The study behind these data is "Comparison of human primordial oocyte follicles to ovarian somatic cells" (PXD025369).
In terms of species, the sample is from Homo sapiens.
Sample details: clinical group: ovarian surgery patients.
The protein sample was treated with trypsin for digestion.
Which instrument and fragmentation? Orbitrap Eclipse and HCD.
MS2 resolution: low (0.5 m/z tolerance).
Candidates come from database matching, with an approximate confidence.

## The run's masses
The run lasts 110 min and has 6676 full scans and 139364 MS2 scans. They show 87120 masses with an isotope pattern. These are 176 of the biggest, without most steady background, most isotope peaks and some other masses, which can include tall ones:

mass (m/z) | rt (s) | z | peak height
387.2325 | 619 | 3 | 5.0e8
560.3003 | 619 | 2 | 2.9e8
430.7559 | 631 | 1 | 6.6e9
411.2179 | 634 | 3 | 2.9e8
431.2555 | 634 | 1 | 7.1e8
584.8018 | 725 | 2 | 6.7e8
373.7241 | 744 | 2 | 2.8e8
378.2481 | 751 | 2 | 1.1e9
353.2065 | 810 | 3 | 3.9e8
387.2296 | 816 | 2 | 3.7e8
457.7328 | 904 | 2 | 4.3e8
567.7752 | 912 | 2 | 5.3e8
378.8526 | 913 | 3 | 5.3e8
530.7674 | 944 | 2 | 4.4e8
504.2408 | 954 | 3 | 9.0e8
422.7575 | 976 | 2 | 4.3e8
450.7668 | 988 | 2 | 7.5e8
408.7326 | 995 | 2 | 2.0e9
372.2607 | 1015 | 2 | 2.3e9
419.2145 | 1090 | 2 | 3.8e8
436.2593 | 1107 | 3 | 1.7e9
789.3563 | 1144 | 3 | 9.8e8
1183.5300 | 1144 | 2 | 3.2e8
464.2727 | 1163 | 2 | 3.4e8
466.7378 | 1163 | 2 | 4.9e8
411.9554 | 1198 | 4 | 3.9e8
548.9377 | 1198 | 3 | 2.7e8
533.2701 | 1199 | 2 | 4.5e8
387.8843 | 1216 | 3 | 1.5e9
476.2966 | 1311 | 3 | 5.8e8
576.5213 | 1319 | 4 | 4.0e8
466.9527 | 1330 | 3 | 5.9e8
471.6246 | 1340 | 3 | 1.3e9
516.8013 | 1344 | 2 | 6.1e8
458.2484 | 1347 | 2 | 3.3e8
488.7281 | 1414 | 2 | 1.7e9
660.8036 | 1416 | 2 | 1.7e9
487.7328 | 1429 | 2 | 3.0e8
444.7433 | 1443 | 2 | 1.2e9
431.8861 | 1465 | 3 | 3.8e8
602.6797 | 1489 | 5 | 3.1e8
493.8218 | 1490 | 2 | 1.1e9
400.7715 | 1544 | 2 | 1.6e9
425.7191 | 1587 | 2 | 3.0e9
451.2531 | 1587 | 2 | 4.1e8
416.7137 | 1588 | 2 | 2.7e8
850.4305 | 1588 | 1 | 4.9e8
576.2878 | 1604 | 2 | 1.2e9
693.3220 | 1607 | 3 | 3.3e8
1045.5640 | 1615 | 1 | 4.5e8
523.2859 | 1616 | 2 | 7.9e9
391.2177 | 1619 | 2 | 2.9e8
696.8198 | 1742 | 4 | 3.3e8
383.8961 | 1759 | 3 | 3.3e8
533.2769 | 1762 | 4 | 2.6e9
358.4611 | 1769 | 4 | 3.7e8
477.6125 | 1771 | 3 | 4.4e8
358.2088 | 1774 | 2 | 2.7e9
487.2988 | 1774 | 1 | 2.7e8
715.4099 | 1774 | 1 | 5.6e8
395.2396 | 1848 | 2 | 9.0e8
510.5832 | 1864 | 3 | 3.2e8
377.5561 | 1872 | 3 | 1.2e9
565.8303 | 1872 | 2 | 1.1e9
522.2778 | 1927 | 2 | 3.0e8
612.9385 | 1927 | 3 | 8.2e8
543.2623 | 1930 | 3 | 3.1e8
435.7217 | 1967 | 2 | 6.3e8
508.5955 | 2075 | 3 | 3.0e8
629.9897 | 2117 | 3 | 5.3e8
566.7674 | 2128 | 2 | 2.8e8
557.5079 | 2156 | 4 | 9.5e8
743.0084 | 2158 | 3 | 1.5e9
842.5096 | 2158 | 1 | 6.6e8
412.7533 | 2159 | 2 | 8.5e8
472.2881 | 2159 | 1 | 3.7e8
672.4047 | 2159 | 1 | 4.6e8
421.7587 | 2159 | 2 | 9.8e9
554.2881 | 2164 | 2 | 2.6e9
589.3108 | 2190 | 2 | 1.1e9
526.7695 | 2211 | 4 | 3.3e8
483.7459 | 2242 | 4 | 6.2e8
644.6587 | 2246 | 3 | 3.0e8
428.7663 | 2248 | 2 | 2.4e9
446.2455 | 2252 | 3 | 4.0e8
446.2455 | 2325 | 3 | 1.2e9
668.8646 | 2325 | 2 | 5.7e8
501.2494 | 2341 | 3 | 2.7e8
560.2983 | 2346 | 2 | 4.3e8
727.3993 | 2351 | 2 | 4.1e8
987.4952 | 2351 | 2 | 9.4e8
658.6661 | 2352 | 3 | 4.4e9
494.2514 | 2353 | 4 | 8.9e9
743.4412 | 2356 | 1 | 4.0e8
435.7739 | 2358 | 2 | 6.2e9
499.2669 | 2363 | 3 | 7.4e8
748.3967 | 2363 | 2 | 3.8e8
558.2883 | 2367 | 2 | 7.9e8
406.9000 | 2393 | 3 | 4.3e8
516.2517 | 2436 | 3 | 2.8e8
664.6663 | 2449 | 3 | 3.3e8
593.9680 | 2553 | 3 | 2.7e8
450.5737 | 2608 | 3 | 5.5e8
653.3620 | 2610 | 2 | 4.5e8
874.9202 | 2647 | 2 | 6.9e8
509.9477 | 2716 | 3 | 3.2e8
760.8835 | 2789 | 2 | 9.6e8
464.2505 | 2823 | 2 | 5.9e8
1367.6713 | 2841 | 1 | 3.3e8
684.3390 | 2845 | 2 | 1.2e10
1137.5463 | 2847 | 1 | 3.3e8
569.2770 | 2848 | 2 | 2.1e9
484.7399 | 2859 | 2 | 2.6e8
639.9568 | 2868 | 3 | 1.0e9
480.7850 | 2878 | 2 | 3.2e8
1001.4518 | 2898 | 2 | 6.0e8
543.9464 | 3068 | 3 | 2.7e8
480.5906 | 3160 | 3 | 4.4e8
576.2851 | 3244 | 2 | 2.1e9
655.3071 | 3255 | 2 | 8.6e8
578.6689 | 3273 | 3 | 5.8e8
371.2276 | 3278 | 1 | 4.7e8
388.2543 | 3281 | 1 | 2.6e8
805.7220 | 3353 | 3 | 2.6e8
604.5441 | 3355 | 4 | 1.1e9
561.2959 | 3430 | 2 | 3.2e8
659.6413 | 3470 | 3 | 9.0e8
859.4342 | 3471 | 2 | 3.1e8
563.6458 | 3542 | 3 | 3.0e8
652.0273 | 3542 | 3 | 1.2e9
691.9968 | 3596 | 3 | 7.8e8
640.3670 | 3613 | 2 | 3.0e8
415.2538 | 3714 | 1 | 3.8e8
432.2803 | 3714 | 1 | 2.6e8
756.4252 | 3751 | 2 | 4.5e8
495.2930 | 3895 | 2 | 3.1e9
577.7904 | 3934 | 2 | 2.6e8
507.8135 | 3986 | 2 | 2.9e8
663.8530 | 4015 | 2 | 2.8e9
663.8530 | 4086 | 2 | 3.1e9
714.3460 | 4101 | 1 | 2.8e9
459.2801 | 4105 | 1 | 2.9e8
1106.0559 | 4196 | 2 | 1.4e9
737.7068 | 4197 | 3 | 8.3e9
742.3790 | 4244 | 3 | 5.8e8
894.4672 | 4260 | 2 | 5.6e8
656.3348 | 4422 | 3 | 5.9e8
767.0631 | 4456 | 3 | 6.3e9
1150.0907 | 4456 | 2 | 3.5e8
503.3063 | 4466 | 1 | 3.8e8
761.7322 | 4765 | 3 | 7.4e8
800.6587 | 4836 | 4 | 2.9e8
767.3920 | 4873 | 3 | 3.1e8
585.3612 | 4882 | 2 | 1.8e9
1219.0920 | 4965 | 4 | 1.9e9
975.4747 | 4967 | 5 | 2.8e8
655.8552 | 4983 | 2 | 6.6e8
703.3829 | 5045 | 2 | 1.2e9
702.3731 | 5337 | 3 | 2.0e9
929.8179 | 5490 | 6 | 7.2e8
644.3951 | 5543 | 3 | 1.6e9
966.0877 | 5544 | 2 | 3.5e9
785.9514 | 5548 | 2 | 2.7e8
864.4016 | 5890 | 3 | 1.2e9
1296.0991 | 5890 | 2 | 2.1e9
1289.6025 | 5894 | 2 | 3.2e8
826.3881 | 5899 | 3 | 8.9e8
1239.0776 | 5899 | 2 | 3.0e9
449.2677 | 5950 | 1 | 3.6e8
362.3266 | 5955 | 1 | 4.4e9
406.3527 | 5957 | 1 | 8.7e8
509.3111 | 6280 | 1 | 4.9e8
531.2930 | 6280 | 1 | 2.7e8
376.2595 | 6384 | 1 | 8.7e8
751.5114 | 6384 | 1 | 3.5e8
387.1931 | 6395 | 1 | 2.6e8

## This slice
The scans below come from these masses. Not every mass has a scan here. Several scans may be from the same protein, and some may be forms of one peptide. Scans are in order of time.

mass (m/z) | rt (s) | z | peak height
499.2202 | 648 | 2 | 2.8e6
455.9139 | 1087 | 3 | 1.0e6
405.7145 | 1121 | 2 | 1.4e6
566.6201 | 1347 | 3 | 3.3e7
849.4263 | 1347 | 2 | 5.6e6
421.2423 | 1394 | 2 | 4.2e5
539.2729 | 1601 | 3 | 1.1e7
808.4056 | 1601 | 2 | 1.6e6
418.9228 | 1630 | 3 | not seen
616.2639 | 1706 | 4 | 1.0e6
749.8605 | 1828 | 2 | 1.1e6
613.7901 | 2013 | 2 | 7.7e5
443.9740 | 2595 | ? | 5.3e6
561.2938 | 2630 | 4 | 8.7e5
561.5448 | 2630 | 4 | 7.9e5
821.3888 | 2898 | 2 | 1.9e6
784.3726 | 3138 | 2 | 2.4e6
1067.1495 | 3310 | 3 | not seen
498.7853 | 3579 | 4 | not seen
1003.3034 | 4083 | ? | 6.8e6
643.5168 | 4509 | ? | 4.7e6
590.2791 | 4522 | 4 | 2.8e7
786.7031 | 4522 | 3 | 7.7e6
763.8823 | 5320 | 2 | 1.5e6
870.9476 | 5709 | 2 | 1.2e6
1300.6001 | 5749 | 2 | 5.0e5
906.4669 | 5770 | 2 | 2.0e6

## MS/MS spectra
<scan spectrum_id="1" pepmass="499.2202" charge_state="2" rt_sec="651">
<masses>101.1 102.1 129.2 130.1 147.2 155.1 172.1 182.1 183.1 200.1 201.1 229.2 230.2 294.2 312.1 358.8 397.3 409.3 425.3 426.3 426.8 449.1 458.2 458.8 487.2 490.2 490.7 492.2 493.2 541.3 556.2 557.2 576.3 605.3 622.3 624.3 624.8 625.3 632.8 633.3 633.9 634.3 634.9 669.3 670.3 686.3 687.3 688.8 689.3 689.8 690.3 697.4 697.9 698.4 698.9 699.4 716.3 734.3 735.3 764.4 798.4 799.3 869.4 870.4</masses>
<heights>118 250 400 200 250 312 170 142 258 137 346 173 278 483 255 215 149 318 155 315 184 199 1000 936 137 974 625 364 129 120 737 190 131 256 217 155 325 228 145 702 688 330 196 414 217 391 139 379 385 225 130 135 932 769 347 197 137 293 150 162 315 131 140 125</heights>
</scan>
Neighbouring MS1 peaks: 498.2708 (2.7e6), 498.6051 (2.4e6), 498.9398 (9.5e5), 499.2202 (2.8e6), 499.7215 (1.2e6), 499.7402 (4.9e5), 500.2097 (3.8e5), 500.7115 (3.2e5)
Peptide call: QAEIM[Oxidation]DM[Oxidation]K (almost certain)
Assignments: {"p-H2O++": 490.2, "y4": 556.2, "y2": 294.2, "y5": 669.3, "y1-H2O": 129.2, "b6-H2O": 686.3, "y3": 409.3, "y6": 798.4, "b2-NH3": 183.1, "b3-NH3": 312.1, "y1": 147.2, "y5 13C": 670.3, "y4 13C": 557.2, "a2": 172.1, "b4-NH3": 425.3, "b2-H2O": 182.1, "y7": 869.4, "b2": 200.1, "y6 13C": 799.3, "a1": 101.1}

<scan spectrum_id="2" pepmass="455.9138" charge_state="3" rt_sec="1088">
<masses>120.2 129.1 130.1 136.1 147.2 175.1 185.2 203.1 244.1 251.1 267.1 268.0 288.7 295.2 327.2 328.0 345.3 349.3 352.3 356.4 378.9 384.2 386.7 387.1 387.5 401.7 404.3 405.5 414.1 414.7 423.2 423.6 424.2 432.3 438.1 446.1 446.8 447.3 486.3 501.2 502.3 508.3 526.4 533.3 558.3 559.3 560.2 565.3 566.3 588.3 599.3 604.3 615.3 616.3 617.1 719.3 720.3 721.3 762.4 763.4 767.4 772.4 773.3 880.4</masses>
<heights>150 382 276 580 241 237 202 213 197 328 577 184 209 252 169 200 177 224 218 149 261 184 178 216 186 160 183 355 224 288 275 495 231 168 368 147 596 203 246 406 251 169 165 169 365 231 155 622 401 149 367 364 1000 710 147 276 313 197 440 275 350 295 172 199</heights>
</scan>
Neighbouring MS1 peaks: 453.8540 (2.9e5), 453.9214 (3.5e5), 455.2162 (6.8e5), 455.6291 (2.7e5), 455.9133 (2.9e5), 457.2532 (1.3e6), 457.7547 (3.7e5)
Peptide call: TRQAFYLHTTK (almost certain)
Assignments: {"imm(Y)": 136.1, "y6": 762.4, "y1-H2O": 129.1, "y5": 599.3, "b5": 604.3, "b6": 767.4, "y6 13C": 763.4, "y4": 486.3, "y1": 147.2, "y3": 349.3, "b7": 880.4, "b6++": 384.2, "imm(F)": 120.2}

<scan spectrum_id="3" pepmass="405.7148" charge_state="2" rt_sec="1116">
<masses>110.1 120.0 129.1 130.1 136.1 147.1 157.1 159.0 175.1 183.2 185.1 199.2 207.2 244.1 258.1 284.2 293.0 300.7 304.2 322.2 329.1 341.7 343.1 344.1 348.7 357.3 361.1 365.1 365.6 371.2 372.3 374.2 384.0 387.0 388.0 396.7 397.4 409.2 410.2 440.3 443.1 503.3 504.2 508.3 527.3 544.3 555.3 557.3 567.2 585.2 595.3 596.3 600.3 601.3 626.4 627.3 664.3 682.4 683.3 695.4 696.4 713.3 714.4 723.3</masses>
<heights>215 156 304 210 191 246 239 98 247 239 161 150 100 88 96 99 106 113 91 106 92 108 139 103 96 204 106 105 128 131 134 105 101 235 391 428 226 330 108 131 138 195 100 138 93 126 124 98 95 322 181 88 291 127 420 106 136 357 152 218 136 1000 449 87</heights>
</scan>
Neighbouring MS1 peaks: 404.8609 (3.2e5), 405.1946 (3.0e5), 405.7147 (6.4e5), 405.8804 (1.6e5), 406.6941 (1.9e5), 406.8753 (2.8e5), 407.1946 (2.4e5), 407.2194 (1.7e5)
Peptide call: PSADRHK (almost certain)
Assignments: {"y6": 713.3, "y6 13C": 714.4, "p-H2O++": 396.7, "y5": 626.4, "y1-H2O": 129.1, "y1": 147.1, "a2": 157.1, "imm(H)": 110.1, "b2": 185.1, "b6": 664.3, "b4": 371.2, "y3": 440.3, "y4": 555.3, "y5 13C": 627.3, "y2": 284.2, "b5": 527.3}

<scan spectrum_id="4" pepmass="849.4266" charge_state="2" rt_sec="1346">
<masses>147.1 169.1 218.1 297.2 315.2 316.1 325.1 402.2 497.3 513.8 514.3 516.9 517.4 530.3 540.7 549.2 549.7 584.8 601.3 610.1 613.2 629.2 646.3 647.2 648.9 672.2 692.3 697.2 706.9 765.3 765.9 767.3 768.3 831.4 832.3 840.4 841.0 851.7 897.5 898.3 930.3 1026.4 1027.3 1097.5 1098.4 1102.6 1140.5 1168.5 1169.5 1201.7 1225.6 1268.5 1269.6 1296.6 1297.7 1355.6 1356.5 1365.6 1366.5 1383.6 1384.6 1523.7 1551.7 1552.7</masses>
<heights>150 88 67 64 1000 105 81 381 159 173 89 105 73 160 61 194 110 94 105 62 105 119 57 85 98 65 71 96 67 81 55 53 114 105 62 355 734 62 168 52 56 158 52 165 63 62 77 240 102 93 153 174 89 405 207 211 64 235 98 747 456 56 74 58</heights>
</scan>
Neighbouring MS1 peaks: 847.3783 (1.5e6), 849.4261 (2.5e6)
Peptide call: APRGDVTAEEAAGASPAK (almost certain)
Assignments: {"y3": 315.2, "b15": 1383.6, "b15 13C": 1384.6, "b14": 1296.6, "y4": 402.2, "p-H2O++": 840.4, "b12": 1168.5, "b15-H2O": 1365.6, "y15-H2O or a15": 1355.6, "b14 13C": 1297.7, "b11++": 549.2, "a14": 1268.5, "b10++": 513.8, "b9": 897.5, "b11": 1097.5, "y6": 530.3, "b5": 497.3, "b10": 1026.4, "b13": 1225.6, "y1": 147.1, "b8": 768.3, "b13++": 613.2, "y7": 601.3, "b12 13C": 1169.5, "b14++": 648.9, "b15-H2O 13C": 1366.5, "b7": 697.2, "b12++": 584.8, "y13": 1201.7, "b2": 169.1, "b3": 325.1, "y16++": 765.3, "a12": 1140.5, "b17": 1551.7, "b15++": 692.3, "y2": 218.1, "y8": 672.2, "b11 13C": 1098.4, "y12": 1102.6, "b17 13C": 1552.7, "y10": 930.3, "a17": 1523.7, "b9 13C": 898.3, "b10 13C": 1027.3}

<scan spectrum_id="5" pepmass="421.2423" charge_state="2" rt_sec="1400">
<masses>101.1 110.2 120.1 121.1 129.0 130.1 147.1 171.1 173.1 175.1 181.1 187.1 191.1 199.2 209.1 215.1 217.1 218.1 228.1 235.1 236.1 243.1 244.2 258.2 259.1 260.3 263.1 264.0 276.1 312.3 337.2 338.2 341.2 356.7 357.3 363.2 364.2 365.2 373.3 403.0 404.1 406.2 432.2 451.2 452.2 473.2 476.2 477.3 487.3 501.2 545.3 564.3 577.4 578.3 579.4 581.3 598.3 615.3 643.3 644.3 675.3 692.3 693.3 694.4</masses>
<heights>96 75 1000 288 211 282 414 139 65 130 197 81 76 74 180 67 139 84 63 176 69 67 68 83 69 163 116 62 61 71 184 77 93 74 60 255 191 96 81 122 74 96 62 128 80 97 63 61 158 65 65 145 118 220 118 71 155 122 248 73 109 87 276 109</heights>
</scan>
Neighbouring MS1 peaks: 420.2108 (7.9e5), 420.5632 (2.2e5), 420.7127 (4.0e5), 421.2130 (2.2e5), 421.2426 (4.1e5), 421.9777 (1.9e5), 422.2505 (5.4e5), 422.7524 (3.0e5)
Peptide call: KDPKEPK (highly likely)
Assignments: {"y1": 147.1, "y1-NH3": 130.1, "y1-H2O": 129.0, "y5 or b5": 598.3, "b4-H2O": 451.2, "a1": 101.1, "b3": 341.2, "y3": 373.3, "y4": 501.2, "y6++": 357.3}

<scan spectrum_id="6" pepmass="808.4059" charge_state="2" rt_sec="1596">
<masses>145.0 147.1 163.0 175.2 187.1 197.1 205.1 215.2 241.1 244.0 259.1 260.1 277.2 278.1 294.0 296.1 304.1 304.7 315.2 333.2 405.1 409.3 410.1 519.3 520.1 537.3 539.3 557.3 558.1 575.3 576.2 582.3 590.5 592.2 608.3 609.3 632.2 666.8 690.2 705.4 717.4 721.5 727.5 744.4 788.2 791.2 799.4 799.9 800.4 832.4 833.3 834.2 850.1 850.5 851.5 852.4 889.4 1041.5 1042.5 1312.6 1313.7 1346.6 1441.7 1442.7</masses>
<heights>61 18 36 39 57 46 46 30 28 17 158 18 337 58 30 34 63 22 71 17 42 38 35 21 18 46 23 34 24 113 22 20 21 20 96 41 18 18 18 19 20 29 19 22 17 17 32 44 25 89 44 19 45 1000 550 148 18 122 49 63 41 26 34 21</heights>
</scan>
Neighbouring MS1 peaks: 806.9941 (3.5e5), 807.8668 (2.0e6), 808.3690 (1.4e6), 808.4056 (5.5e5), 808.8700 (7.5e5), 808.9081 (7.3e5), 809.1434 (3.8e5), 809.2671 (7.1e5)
Peptide call: IRSLQEQADAAEER (highly likely)
Assignments: {"b9": 1041.5, "y5": 575.3, "y2": 304.1, "b12": 1312.6, "b9 13C": 1042.5, "b12 13C": 1313.7, "y1": 175.2, "b13": 1441.7, "y5-H2O": 557.3, "p-H2O++": 799.4, "y12": 1346.6, "y5 13C": 576.2, "y7-NH3": 744.4, "b13 13C": 1442.7, "y6": 690.2}

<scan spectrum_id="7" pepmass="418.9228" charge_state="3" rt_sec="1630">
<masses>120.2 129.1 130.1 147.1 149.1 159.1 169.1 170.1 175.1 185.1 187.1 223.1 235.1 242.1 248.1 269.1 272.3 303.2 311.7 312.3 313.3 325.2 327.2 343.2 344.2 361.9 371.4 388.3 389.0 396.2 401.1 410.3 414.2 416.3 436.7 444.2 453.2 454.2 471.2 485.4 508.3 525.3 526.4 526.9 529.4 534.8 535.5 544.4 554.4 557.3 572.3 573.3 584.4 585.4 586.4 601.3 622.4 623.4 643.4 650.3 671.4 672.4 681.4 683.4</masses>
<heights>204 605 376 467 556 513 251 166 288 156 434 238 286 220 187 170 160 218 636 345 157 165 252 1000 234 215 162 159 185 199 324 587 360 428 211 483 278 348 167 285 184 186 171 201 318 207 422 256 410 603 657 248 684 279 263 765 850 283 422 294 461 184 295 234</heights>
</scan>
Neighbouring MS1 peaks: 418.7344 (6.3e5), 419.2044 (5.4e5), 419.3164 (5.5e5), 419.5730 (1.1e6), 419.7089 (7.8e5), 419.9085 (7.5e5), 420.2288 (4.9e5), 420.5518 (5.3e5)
Peptide call: RVGTASVLQPVK (almost certain)
Assignments: {"y3": 343.2, "y5": 584.4, "b6": 572.3, "a1 or y1-H2O": 129.1, "y1": 147.1, "b7": 671.4, "b4": 414.2, "b5": 485.4, "y5 13C": 585.4, "b6 13C": 573.3, "y6": 683.4, "b4-H2O": 396.2, "b7 13C": 672.4, "y4": 471.2, "y3-H2O": 325.2}

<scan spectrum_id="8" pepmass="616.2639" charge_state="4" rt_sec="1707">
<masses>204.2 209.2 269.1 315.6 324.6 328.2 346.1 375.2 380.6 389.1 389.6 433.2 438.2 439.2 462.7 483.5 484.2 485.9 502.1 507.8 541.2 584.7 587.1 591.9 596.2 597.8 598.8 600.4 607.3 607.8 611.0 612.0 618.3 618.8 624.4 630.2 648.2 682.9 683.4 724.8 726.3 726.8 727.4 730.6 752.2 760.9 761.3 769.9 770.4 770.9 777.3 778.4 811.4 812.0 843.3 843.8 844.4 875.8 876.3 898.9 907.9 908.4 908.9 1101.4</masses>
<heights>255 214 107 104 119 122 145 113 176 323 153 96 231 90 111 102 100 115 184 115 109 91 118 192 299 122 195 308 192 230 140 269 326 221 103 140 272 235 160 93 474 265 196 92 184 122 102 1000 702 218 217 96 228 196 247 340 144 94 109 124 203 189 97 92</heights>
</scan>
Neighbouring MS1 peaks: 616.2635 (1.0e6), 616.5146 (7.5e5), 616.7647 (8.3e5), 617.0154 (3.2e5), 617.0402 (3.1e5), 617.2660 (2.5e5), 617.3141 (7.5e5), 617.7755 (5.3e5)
Peptide call: AHHSSQEM[Oxidation]SSEYREYADSFGK (almost certain)
Assignments: {"y13++": 769.9, "y12++": 726.3, "y14++": 843.8, "y10++": 618.3, "b7++": 389.1, "b6": 648.2, "p-H2O++++": 612.0, "y2": 204.2, "y11++": 682.9, "y4": 438.2, "b7": 777.3, "b2": 209.2, "y15++": 907.9, "y6-NH3": 607.3, "b3": 346.1, "b6-H2O": 630.2, "b8++": 462.7, "y6": 624.4, "b7 13C": 778.4, "b4": 433.2, "y4 13C": 439.2}

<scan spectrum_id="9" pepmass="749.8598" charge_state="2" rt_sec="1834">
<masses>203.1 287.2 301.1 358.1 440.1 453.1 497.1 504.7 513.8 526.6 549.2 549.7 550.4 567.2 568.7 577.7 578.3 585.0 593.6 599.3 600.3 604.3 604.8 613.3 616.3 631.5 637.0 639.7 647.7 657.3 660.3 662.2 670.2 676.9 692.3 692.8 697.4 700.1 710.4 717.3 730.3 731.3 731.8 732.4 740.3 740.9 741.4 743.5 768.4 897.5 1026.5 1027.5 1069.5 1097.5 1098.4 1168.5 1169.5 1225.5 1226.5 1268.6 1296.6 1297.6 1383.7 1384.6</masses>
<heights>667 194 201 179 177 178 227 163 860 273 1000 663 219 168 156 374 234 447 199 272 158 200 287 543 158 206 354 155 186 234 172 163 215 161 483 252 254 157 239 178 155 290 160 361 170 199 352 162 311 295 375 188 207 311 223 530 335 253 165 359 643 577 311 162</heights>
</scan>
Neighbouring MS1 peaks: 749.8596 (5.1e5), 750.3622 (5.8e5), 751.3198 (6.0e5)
Against scan 4, this peptide measures about 199.13 Da lighter. Shared peaks include that scan's b11++, b12, b12++, b13, b13++, b14, b15 and b15++. Shifted by that mass: scan 4's y4 to 203.1 (y2 here), y10 to 731.3 (y8 here).
Peptide call: APRGDVTAEEAAGASP (almost certain)
Assignments: {"b11++": 549.2, "b10++": 513.8, "y2": 203.1, "b14": 1296.6, "b14 13C": 1297.6, "b13++": 613.3, "b12": 1168.5, "b15++": 692.3, "b12++": 585.0, "b10": 1026.5, "p-H2O++": 741.4, "b12 13C": 1169.5, "b8": 768.4, "b11": 1097.5, "b15": 1383.7, "b9": 897.5, "y8": 731.3, "b7": 697.4, "b13": 1225.5, "b6-H2O": 578.3, "b5": 497.1, "b11 13C": 1098.4, "a11": 1069.5, "b10 13C": 1027.5, "b13 13C": 1226.5, "b15 13C": 1384.6}

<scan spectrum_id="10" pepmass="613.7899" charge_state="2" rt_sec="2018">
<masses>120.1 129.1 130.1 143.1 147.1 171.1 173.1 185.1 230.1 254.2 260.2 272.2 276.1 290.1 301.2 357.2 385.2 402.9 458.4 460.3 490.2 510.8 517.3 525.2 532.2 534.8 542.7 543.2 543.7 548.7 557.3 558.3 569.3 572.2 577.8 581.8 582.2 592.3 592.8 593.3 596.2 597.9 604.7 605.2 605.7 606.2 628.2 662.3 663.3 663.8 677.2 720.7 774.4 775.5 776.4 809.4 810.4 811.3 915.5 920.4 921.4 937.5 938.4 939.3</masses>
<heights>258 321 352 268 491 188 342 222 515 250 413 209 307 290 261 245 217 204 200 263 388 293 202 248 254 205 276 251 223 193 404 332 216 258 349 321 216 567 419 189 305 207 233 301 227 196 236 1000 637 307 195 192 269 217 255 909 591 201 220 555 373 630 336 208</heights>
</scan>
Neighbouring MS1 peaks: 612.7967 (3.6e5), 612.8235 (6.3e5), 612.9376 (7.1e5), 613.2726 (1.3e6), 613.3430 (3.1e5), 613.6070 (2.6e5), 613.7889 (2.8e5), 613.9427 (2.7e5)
Peptide call: AAM[Oxidation]QFGDTEIK (almost certain)
Assignments: {"y6": 662.3, "y7": 809.4, "y8": 937.5, "y7 13C": 810.4, "y1": 147.1, "y2": 260.2, "y4": 490.2, "y8 13C": 938.4, "y1-H2O": 129.1, "y5": 605.2, "b3": 290.1, "y9++": 542.7, "b2": 143.1, "imm(F)": 120.1, "p-H2O++": 604.7, "b3-H2O": 272.2}

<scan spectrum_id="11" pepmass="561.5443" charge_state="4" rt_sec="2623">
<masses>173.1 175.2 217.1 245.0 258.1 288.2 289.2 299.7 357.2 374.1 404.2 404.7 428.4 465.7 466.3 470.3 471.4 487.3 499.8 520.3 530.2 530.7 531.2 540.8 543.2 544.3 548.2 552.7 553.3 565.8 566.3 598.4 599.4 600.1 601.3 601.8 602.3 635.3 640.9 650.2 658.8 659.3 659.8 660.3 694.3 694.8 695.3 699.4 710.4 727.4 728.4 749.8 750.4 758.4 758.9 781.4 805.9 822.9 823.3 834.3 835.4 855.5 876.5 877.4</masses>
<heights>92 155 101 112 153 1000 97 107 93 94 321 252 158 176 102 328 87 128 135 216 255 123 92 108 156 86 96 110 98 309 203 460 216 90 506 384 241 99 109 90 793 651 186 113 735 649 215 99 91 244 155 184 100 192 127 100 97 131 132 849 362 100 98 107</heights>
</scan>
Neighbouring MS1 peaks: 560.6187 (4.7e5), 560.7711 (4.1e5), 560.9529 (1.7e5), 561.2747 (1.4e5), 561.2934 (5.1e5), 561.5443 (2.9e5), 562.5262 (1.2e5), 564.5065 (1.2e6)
Peptide call: IRSLQEQADAAEERAGTLQR with an M+1 precursor (almost certain)
Assignments: {"y12++": 658.8, "y13++": 694.3, "y11++": 601.3, "b5": 598.4, "b4": 470.3, "y10++": 565.8, "b6": 727.4, "b5 13C": 599.4, "y14++": 758.4, "b7++": 428.4, "y1": 175.2, "y15++": 822.9, "b5++": 299.7, "b7": 855.5, "b3": 357.2, "b6-NH3 or y19+++": 710.4, "b4 13C": 471.4}

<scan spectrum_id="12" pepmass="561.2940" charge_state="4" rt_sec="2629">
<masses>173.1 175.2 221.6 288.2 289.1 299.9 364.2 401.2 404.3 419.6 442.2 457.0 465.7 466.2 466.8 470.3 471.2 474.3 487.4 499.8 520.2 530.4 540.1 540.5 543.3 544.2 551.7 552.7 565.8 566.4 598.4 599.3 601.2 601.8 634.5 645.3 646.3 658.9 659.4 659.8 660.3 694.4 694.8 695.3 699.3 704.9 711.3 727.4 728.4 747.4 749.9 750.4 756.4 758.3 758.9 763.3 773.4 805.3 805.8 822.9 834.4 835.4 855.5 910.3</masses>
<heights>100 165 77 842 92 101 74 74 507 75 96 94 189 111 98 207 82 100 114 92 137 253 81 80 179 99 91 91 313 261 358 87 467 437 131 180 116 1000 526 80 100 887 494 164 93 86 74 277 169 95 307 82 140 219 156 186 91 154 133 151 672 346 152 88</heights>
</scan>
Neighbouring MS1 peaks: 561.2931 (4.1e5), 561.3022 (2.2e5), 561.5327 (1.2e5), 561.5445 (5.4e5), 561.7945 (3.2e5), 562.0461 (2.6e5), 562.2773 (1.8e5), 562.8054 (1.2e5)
Peptide call: IRSLQEQADAAEERAGTLQR (almost certain)
Assignments: {"y12++": 658.9, "y13++": 694.4, "y11++": 601.2, "b5": 598.4, "y10++": 565.8, "b6": 727.4, "y9++": 530.4, "y14++": 758.3, "b4": 470.3, "y6": 645.3, "b6 13C": 728.4, "y1": 175.2, "b7": 855.5, "y15++": 822.9, "b5++": 299.9, "b5 13C": 599.3, "b4 13C": 471.2, "b6++": 364.2}

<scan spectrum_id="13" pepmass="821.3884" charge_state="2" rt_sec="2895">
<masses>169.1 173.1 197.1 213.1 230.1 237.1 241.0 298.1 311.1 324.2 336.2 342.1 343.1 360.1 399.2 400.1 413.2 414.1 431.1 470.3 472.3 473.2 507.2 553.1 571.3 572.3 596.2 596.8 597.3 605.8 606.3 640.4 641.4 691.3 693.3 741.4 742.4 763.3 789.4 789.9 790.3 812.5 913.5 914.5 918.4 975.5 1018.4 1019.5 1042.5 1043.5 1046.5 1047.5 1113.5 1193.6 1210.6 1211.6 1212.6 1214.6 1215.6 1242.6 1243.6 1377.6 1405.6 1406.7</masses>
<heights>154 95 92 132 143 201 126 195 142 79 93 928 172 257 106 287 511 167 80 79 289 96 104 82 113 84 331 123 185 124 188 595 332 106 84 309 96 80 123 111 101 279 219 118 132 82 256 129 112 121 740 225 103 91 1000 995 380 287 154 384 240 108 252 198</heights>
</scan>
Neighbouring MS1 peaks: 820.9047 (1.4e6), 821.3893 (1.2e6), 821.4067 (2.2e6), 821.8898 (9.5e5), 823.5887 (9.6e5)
Peptide call: GNYAERVGAGAPVYM[Oxidation]A (almost certain)
Assignments: {"b11": 1046.5, "b13": 1242.6, "y5": 596.2, "a13": 1214.6, "y3": 400.1, "p-H2O++": 812.5, "a11": 1018.4, "b14": 1405.6, "b13 13C": 1243.6, "b11 13C": 1047.5, "y2": 237.1, "b14 13C": 1406.7, "b9": 918.4, "a14": 1377.6, "b6": 691.3, "a5": 507.2, "b10": 975.5}

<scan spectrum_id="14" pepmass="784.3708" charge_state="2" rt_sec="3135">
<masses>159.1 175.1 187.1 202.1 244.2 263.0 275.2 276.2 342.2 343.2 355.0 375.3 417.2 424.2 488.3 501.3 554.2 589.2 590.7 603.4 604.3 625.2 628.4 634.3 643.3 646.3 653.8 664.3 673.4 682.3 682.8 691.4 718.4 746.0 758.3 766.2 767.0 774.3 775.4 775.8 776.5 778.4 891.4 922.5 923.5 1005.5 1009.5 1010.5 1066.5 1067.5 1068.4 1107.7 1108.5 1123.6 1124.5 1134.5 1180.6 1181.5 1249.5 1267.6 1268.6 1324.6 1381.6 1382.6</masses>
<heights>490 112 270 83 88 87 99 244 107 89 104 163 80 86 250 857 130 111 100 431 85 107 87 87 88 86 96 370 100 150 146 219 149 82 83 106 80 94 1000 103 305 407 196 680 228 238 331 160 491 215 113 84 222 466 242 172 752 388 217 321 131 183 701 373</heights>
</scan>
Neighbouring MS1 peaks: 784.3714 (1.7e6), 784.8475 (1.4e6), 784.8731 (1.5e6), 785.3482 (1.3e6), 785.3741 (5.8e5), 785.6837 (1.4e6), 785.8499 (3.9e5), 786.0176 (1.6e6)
Peptide call: unassigned

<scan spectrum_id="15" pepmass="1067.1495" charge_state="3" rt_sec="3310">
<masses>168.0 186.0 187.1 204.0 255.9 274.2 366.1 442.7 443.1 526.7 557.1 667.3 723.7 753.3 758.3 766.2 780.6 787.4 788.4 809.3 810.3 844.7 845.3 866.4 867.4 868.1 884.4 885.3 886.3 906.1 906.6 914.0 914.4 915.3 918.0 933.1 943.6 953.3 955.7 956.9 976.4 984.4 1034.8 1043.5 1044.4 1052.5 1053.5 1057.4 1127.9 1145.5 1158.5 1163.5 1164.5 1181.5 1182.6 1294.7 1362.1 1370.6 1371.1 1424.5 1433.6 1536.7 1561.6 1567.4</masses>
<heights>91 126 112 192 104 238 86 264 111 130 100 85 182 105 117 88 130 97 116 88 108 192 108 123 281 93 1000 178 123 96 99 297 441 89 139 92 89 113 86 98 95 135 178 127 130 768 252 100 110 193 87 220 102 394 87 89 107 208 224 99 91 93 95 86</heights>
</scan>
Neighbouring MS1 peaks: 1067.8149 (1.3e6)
Peptide call: GEGESPPVNGTDEAAGATGDAIEPAPPSQGAEAK, carrying a sodium ion in place of a proton (+21.982 Da) at an undetermined site (about even)
Assignments: {"y9": 884.4, "y11": 1052.5, "y12": 1181.5, "b9 or y9-NH3": 867.4, "y9++": 442.7, "y11 13C": 1053.5, "y29++": 1371.1, "y12-H2O": 1163.5, "y9 13C": 885.3, "b20++": 918.0, "y11++": 526.7, "y9-H2O": 866.4, "b21++": 953.3, "b8": 753.3, "y12-H2O 13C": 1164.5, "b6": 557.1, "y8": 787.4, "b17": 1561.6, "b15": 1433.6, "y13": 1294.7, "y12 13C": 1182.6}

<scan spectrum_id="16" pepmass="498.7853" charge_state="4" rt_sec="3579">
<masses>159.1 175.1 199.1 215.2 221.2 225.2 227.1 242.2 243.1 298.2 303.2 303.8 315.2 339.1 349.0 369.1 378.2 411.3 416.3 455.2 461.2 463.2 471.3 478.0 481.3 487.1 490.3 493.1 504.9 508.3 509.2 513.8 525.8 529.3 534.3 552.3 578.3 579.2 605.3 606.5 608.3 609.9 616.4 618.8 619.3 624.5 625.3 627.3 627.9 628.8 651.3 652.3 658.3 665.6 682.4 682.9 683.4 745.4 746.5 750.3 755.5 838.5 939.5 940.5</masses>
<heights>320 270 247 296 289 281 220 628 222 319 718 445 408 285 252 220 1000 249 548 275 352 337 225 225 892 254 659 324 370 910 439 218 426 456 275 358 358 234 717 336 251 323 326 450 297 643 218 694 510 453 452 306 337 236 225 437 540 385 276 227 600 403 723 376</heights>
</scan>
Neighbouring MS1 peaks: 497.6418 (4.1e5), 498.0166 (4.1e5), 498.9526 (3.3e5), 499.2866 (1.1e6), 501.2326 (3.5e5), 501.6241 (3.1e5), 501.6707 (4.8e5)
Peptide call: ILHRYEITFTLPPVHR (almost certain)
Assignments: {"y4": 508.3, "y5": 605.3, "y15+++": 627.3, "b5": 683.4, "b7++ or b11+++": 463.2, "y5 13C": 606.5, "y9++": 534.3, "y1": 175.1, "y3": 411.3, "a2": 199.1, "b2": 227.1, "b8++": 513.8}

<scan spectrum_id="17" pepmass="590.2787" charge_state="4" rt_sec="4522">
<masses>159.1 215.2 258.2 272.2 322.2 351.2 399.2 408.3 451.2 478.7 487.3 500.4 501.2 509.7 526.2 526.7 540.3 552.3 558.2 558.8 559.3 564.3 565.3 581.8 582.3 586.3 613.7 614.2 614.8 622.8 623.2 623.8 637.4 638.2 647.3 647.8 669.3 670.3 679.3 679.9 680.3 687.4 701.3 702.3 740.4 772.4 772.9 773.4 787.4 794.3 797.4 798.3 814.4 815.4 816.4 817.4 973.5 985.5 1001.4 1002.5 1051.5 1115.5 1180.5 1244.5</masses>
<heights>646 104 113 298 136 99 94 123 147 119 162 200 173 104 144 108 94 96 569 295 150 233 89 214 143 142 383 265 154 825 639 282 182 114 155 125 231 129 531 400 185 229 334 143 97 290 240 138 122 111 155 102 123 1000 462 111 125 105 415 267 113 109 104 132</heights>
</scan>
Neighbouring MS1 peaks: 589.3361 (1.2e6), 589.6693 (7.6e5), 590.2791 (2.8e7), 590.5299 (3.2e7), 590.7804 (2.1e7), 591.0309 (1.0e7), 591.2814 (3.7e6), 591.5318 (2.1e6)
Peptide call: EGRGWTQWIEGDELHLEM[Oxidation]R (almost certain)
Assignments: {"b7": 815.4, "y10++": 622.8, "imm(W)": 159.1, "y11++": 679.3, "b7 13C": 816.4, "b8": 1001.4, "y5": 701.3, "y12++": 772.4, "b8 13C": 1002.5, "y4": 564.3, "b6-H2O": 669.3, "b6": 687.4, "b7-H2O or y6-NH3": 797.4, "y3": 451.2, "y5 13C": 702.3, "b5": 586.3, "y2": 322.2, "y10": 1244.5, "a8": 973.5, "y6": 814.4, "a7": 787.4, "y9 or y18++": 1115.5, "y5++": 351.2, "y4 13C": 565.3}

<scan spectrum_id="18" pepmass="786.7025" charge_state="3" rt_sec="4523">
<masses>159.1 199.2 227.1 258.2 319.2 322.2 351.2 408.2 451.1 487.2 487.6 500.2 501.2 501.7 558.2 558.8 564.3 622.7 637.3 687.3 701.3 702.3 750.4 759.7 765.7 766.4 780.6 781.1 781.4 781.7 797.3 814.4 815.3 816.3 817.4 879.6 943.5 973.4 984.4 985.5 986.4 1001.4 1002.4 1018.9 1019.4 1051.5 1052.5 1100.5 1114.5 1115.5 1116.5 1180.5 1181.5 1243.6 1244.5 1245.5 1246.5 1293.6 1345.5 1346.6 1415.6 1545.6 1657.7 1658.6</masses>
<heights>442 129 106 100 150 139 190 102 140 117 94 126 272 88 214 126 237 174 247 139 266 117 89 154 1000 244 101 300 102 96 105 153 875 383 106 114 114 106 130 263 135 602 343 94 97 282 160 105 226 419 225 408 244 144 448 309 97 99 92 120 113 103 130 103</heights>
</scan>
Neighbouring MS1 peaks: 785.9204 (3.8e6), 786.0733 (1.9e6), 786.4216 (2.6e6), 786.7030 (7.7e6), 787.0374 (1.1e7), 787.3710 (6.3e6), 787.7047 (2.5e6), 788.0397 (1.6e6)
Same neutral mass as scan 17, in a different charge state and at about the same time. Shared peaks include scan 17's b8, y2, y3, y4, y5, y5++, y6 and y10.
Peptide call: EGRGWTQWIEGDELHLEM[Oxidation]R (almost certain)
Assignments: {"b7": 815.3, "b8": 1001.4, "y10": 1244.5, "imm(W)": 159.1, "y9": 1115.5, "b7 13C": 816.3, "b8 13C": 1002.4, "y10 13C": 1245.5, "p-H2O+++": 781.1, "b8++": 501.2, "y5": 701.3, "y4": 564.3, "b9": 1114.5, "y9 13C": 1116.5, "y5++": 351.2, "y10++ or b10++": 622.7, "y6": 814.4, "b10": 1243.6, "y3": 451.1, "y2": 322.2, "b6": 687.3, "b8-NH3": 984.4, "b14": 1657.7, "y5 13C": 702.3, "y7": 943.5, "b12": 1415.6, "a8": 973.4, "b7-H2O or y6-NH3": 797.3, "b14 13C": 1658.6, "b7++ or y6++": 408.2, "b17++": 1019.4}

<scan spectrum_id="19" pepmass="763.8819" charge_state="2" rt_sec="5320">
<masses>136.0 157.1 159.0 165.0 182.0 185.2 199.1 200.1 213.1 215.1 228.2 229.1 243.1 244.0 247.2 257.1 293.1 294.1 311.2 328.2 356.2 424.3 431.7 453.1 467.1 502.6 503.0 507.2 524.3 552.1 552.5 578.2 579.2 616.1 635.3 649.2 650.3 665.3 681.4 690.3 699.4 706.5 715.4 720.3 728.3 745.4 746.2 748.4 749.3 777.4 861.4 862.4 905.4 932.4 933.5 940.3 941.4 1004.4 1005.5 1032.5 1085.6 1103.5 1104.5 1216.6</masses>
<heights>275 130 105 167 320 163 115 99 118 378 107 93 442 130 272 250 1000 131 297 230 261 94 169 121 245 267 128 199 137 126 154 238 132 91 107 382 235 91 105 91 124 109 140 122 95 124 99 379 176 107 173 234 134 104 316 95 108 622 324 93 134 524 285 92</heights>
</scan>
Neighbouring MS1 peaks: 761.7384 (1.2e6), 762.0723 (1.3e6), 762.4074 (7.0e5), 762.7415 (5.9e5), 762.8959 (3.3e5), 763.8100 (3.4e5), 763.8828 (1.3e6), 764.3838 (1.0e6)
Peptide call: VGAGAPVYM[Oxidation]AAVLEY (almost certain)
Assignments: {"y2-H2O": 293.1, "b11": 1004.4, "b12": 1103.5, "b11 13C": 1005.5, "y1": 182.0, "b10": 933.5, "y2": 311.2, "b12 13C": 1104.5, "imm(Y)": 136.0, "b5": 356.2, "a4": 257.1, "b9": 862.4, "a5": 328.2, "b8": 715.4, "a7": 524.3, "a10": 905.4, "b12-H2O": 1085.6, "b2": 157.1, "b6": 453.1, "b3": 228.2, "y3": 424.3, "b13": 1216.6, "y6": 665.3}

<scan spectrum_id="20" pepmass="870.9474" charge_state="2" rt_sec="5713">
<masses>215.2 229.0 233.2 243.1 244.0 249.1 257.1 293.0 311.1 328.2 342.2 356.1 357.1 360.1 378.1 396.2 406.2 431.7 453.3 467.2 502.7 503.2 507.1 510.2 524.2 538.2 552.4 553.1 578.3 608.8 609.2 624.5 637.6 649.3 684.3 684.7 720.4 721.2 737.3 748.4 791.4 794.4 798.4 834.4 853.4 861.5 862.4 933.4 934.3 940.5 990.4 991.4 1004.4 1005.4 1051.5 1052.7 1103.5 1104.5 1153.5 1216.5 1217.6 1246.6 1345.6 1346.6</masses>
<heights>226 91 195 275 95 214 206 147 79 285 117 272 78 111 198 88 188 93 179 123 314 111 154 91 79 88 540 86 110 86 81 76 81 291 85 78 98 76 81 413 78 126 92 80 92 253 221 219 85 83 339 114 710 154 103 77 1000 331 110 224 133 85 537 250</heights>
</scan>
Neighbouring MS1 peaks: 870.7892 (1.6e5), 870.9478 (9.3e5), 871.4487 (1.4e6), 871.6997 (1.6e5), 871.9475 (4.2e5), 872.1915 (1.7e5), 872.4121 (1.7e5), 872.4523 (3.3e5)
Compared with scan 19, the neutral mass is about 214.13 Da heavier. The peaks in common include scan 19's b5, b6, b10, b11, b12 and b13. Moved by the same mass: that scan's y1 to 396.2 (y3 here).
Peptide call: VGAGAPVYM[Oxidation]AAVLEYLT (almost certain)
Assignments: {"b12": 1103.5, "b11": 1004.4, "b7": 552.4, "b14": 1345.6, "b12 13C": 1104.5, "a5": 328.2, "b5": 356.1, "y8-H2O": 861.5, "b14 13C": 1346.6, "y2-H2O": 215.2, "b13": 1216.5, "b10": 933.4, "a4": 257.1, "y2": 233.2, "b6": 453.3, "b11 13C": 1005.4, "b13 13C": 1217.6, "y3": 396.2, "b10 13C": 934.3, "y6": 737.3, "a9": 834.4, "a7": 524.2, "b5 13C": 357.1, "y7-NH3": 791.4}

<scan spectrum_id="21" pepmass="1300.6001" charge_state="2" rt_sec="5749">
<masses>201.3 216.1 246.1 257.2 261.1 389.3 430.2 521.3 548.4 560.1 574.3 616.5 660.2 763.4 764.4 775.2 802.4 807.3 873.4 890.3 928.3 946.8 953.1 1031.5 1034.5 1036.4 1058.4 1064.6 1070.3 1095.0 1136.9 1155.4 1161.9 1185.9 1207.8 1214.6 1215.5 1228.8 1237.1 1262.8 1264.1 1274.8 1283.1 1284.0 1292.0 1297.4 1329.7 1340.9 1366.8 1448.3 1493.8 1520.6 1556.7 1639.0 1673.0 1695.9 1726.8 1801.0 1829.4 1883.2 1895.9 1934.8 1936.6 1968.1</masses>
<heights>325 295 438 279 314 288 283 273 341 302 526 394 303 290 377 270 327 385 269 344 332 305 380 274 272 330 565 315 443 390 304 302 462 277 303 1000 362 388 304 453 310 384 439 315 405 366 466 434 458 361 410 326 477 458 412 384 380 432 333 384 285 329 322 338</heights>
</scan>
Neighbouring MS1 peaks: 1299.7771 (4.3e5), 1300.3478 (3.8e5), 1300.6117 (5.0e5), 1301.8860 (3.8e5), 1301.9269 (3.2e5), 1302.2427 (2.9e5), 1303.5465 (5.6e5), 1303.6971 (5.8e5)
Peptide call: IYDDDFFQNLDGVANALDNVDAR (highly likely)
Assignments: {"y12": 1214.6, "y10": 1058.4, "y5": 574.3, "y15": 1556.7, "y13": 1329.7, "y2": 246.1, "y12 13C": 1215.5, "y7": 802.4, "y8": 873.4}

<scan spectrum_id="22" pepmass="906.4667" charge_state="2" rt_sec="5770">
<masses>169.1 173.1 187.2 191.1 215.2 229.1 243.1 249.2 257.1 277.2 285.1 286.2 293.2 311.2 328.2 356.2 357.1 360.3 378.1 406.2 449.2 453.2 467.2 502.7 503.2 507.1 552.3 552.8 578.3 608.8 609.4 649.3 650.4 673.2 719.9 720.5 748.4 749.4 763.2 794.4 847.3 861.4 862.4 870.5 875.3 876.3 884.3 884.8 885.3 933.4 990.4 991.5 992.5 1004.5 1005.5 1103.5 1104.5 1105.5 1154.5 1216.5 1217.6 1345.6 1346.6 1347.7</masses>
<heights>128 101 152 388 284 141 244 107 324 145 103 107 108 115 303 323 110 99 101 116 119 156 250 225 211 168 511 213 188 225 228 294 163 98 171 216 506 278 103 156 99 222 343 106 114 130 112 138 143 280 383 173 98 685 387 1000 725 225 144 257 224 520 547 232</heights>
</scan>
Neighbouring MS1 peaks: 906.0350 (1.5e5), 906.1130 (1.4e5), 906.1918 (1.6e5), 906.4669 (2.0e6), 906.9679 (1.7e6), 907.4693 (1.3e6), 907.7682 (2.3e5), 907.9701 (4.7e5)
Relative to scan 20, this peptide measures about 71.04 Da heavier. Shared peaks include scan 20's b5, b6, b7, b10, b11, b12, b13 and b14. Shifted by that mass: scan 20's y3 to 467.2 (y4 here).
Peptide call: VGAGAPVYM[Oxidation]AAVLEYLTA (almost certain)
Assignments: {"b12": 1103.5, "b12 13C": 1104.5, "b11": 1004.5, "b14 13C": 1346.6, "b14": 1345.6, "b7": 552.3, "y2": 191.1, "b11 13C": 1005.5, "b9": 862.4, "a4": 257.1, "b5": 356.2, "a5": 328.2, "b10": 933.4, "b13": 1216.5, "y4": 467.2, "b13 13C": 1217.6, "y8-H2O": 861.4, "y5-H2O": 578.3, "b6": 453.2, "y4-H2O": 449.2, "b5 13C": 357.1, "y3-H2O": 286.2, "b4": 285.1, "y2-H2O": 173.1}

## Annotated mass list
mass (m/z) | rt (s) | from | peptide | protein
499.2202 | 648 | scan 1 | QAEIM[Oxidation]DM[Oxidation]K | CHMP2A
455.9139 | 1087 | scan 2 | TRQAFYLHTTK | MTA1
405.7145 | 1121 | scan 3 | PSADRHK | UBA1
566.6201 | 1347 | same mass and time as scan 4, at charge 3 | APRGDVTAEEAAGASPAK | MARCKSL1
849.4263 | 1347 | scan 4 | APRGDVTAEEAAGASPAK | MARCKSL1
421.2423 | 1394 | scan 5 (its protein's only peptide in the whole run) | KDPKEPK | CHD7 (rests on one peptide)
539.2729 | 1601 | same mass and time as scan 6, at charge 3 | IRSLQEQADAAEER | TPM1
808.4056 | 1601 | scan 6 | IRSLQEQADAAEER | TPM1
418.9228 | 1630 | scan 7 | RVGTASVLQPVK | QRICH1
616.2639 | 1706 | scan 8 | AHHSSQEM[Oxidation]SSEYREYADSFGK | PCYT2
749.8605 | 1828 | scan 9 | APRGDVTAEEAAGASP | MARCKSL1
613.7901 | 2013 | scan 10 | AAM[Oxidation]QFGDTEIK | HSPA12B
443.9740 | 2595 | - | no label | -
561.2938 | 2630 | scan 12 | IRSLQEQADAAEERAGTLQR | TPM1
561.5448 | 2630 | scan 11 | IRSLQEQADAAEERAGTLQR with an M+1 precursor | TPM1
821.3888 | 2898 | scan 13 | GNYAERVGAGAPVYM[Oxidation]A | H2AC18 (or a close relative)
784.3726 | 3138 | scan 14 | no label | -
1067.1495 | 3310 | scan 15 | GEGESPPVNGTDEAAGATGDAIEPAPPSQGAEAK with a sodium ion in place of a proton (+21.982 Da) (unlocalised) (only a guess) | MARCKSL1, if the peptide is right
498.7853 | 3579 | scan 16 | ILHRYEITFTLPPVHR | ADISSP
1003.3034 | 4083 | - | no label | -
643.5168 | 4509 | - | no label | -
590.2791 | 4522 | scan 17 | EGRGWTQWIEGDELHLEM[Oxidation]R | RBP1
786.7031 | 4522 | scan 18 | EGRGWTQWIEGDELHLEM[Oxidation]R | RBP1
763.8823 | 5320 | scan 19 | VGAGAPVYM[Oxidation]AAVLEY | H2AC18 (or a close relative)
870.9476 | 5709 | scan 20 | VGAGAPVYM[Oxidation]AAVLEYLT | H2AC18 (or a close relative)
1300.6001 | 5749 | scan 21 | IYDDDFFQNLDGVANALDNVDAR | UBA1
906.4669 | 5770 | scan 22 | VGAGAPVYM[Oxidation]AAVLEYLTA | H2AC18 (or a close relative)

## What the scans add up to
- Scans 3 and 21: 2 peptides of Ubiquitin-like modifier-activating enzyme 1 (UBA1, P22314). These scans cover residues 559-581 and 876-882 of its 1058 residues.
- Scans 4 and 9: 2 peptides of MARCKS-related protein (MARCKSL1, P49006). These scans cover residues 8-25 of its 195 residues. Scan 15 may belong here too.
- Scans 6, 11 and 12: 2 peptides of Isoform 5 of Tropomyosin alpha-1 chain (TPM1, P09493-5). These scans cover residues 14-33 of its 245 residues.
- Scans 13, 19, 20 and 22: 4 peptides of Histone H2A type 2-A (H2AC18, Q6FI13). These scans cover residues 38-61 of its 130 residues. Each could also come from a close relative.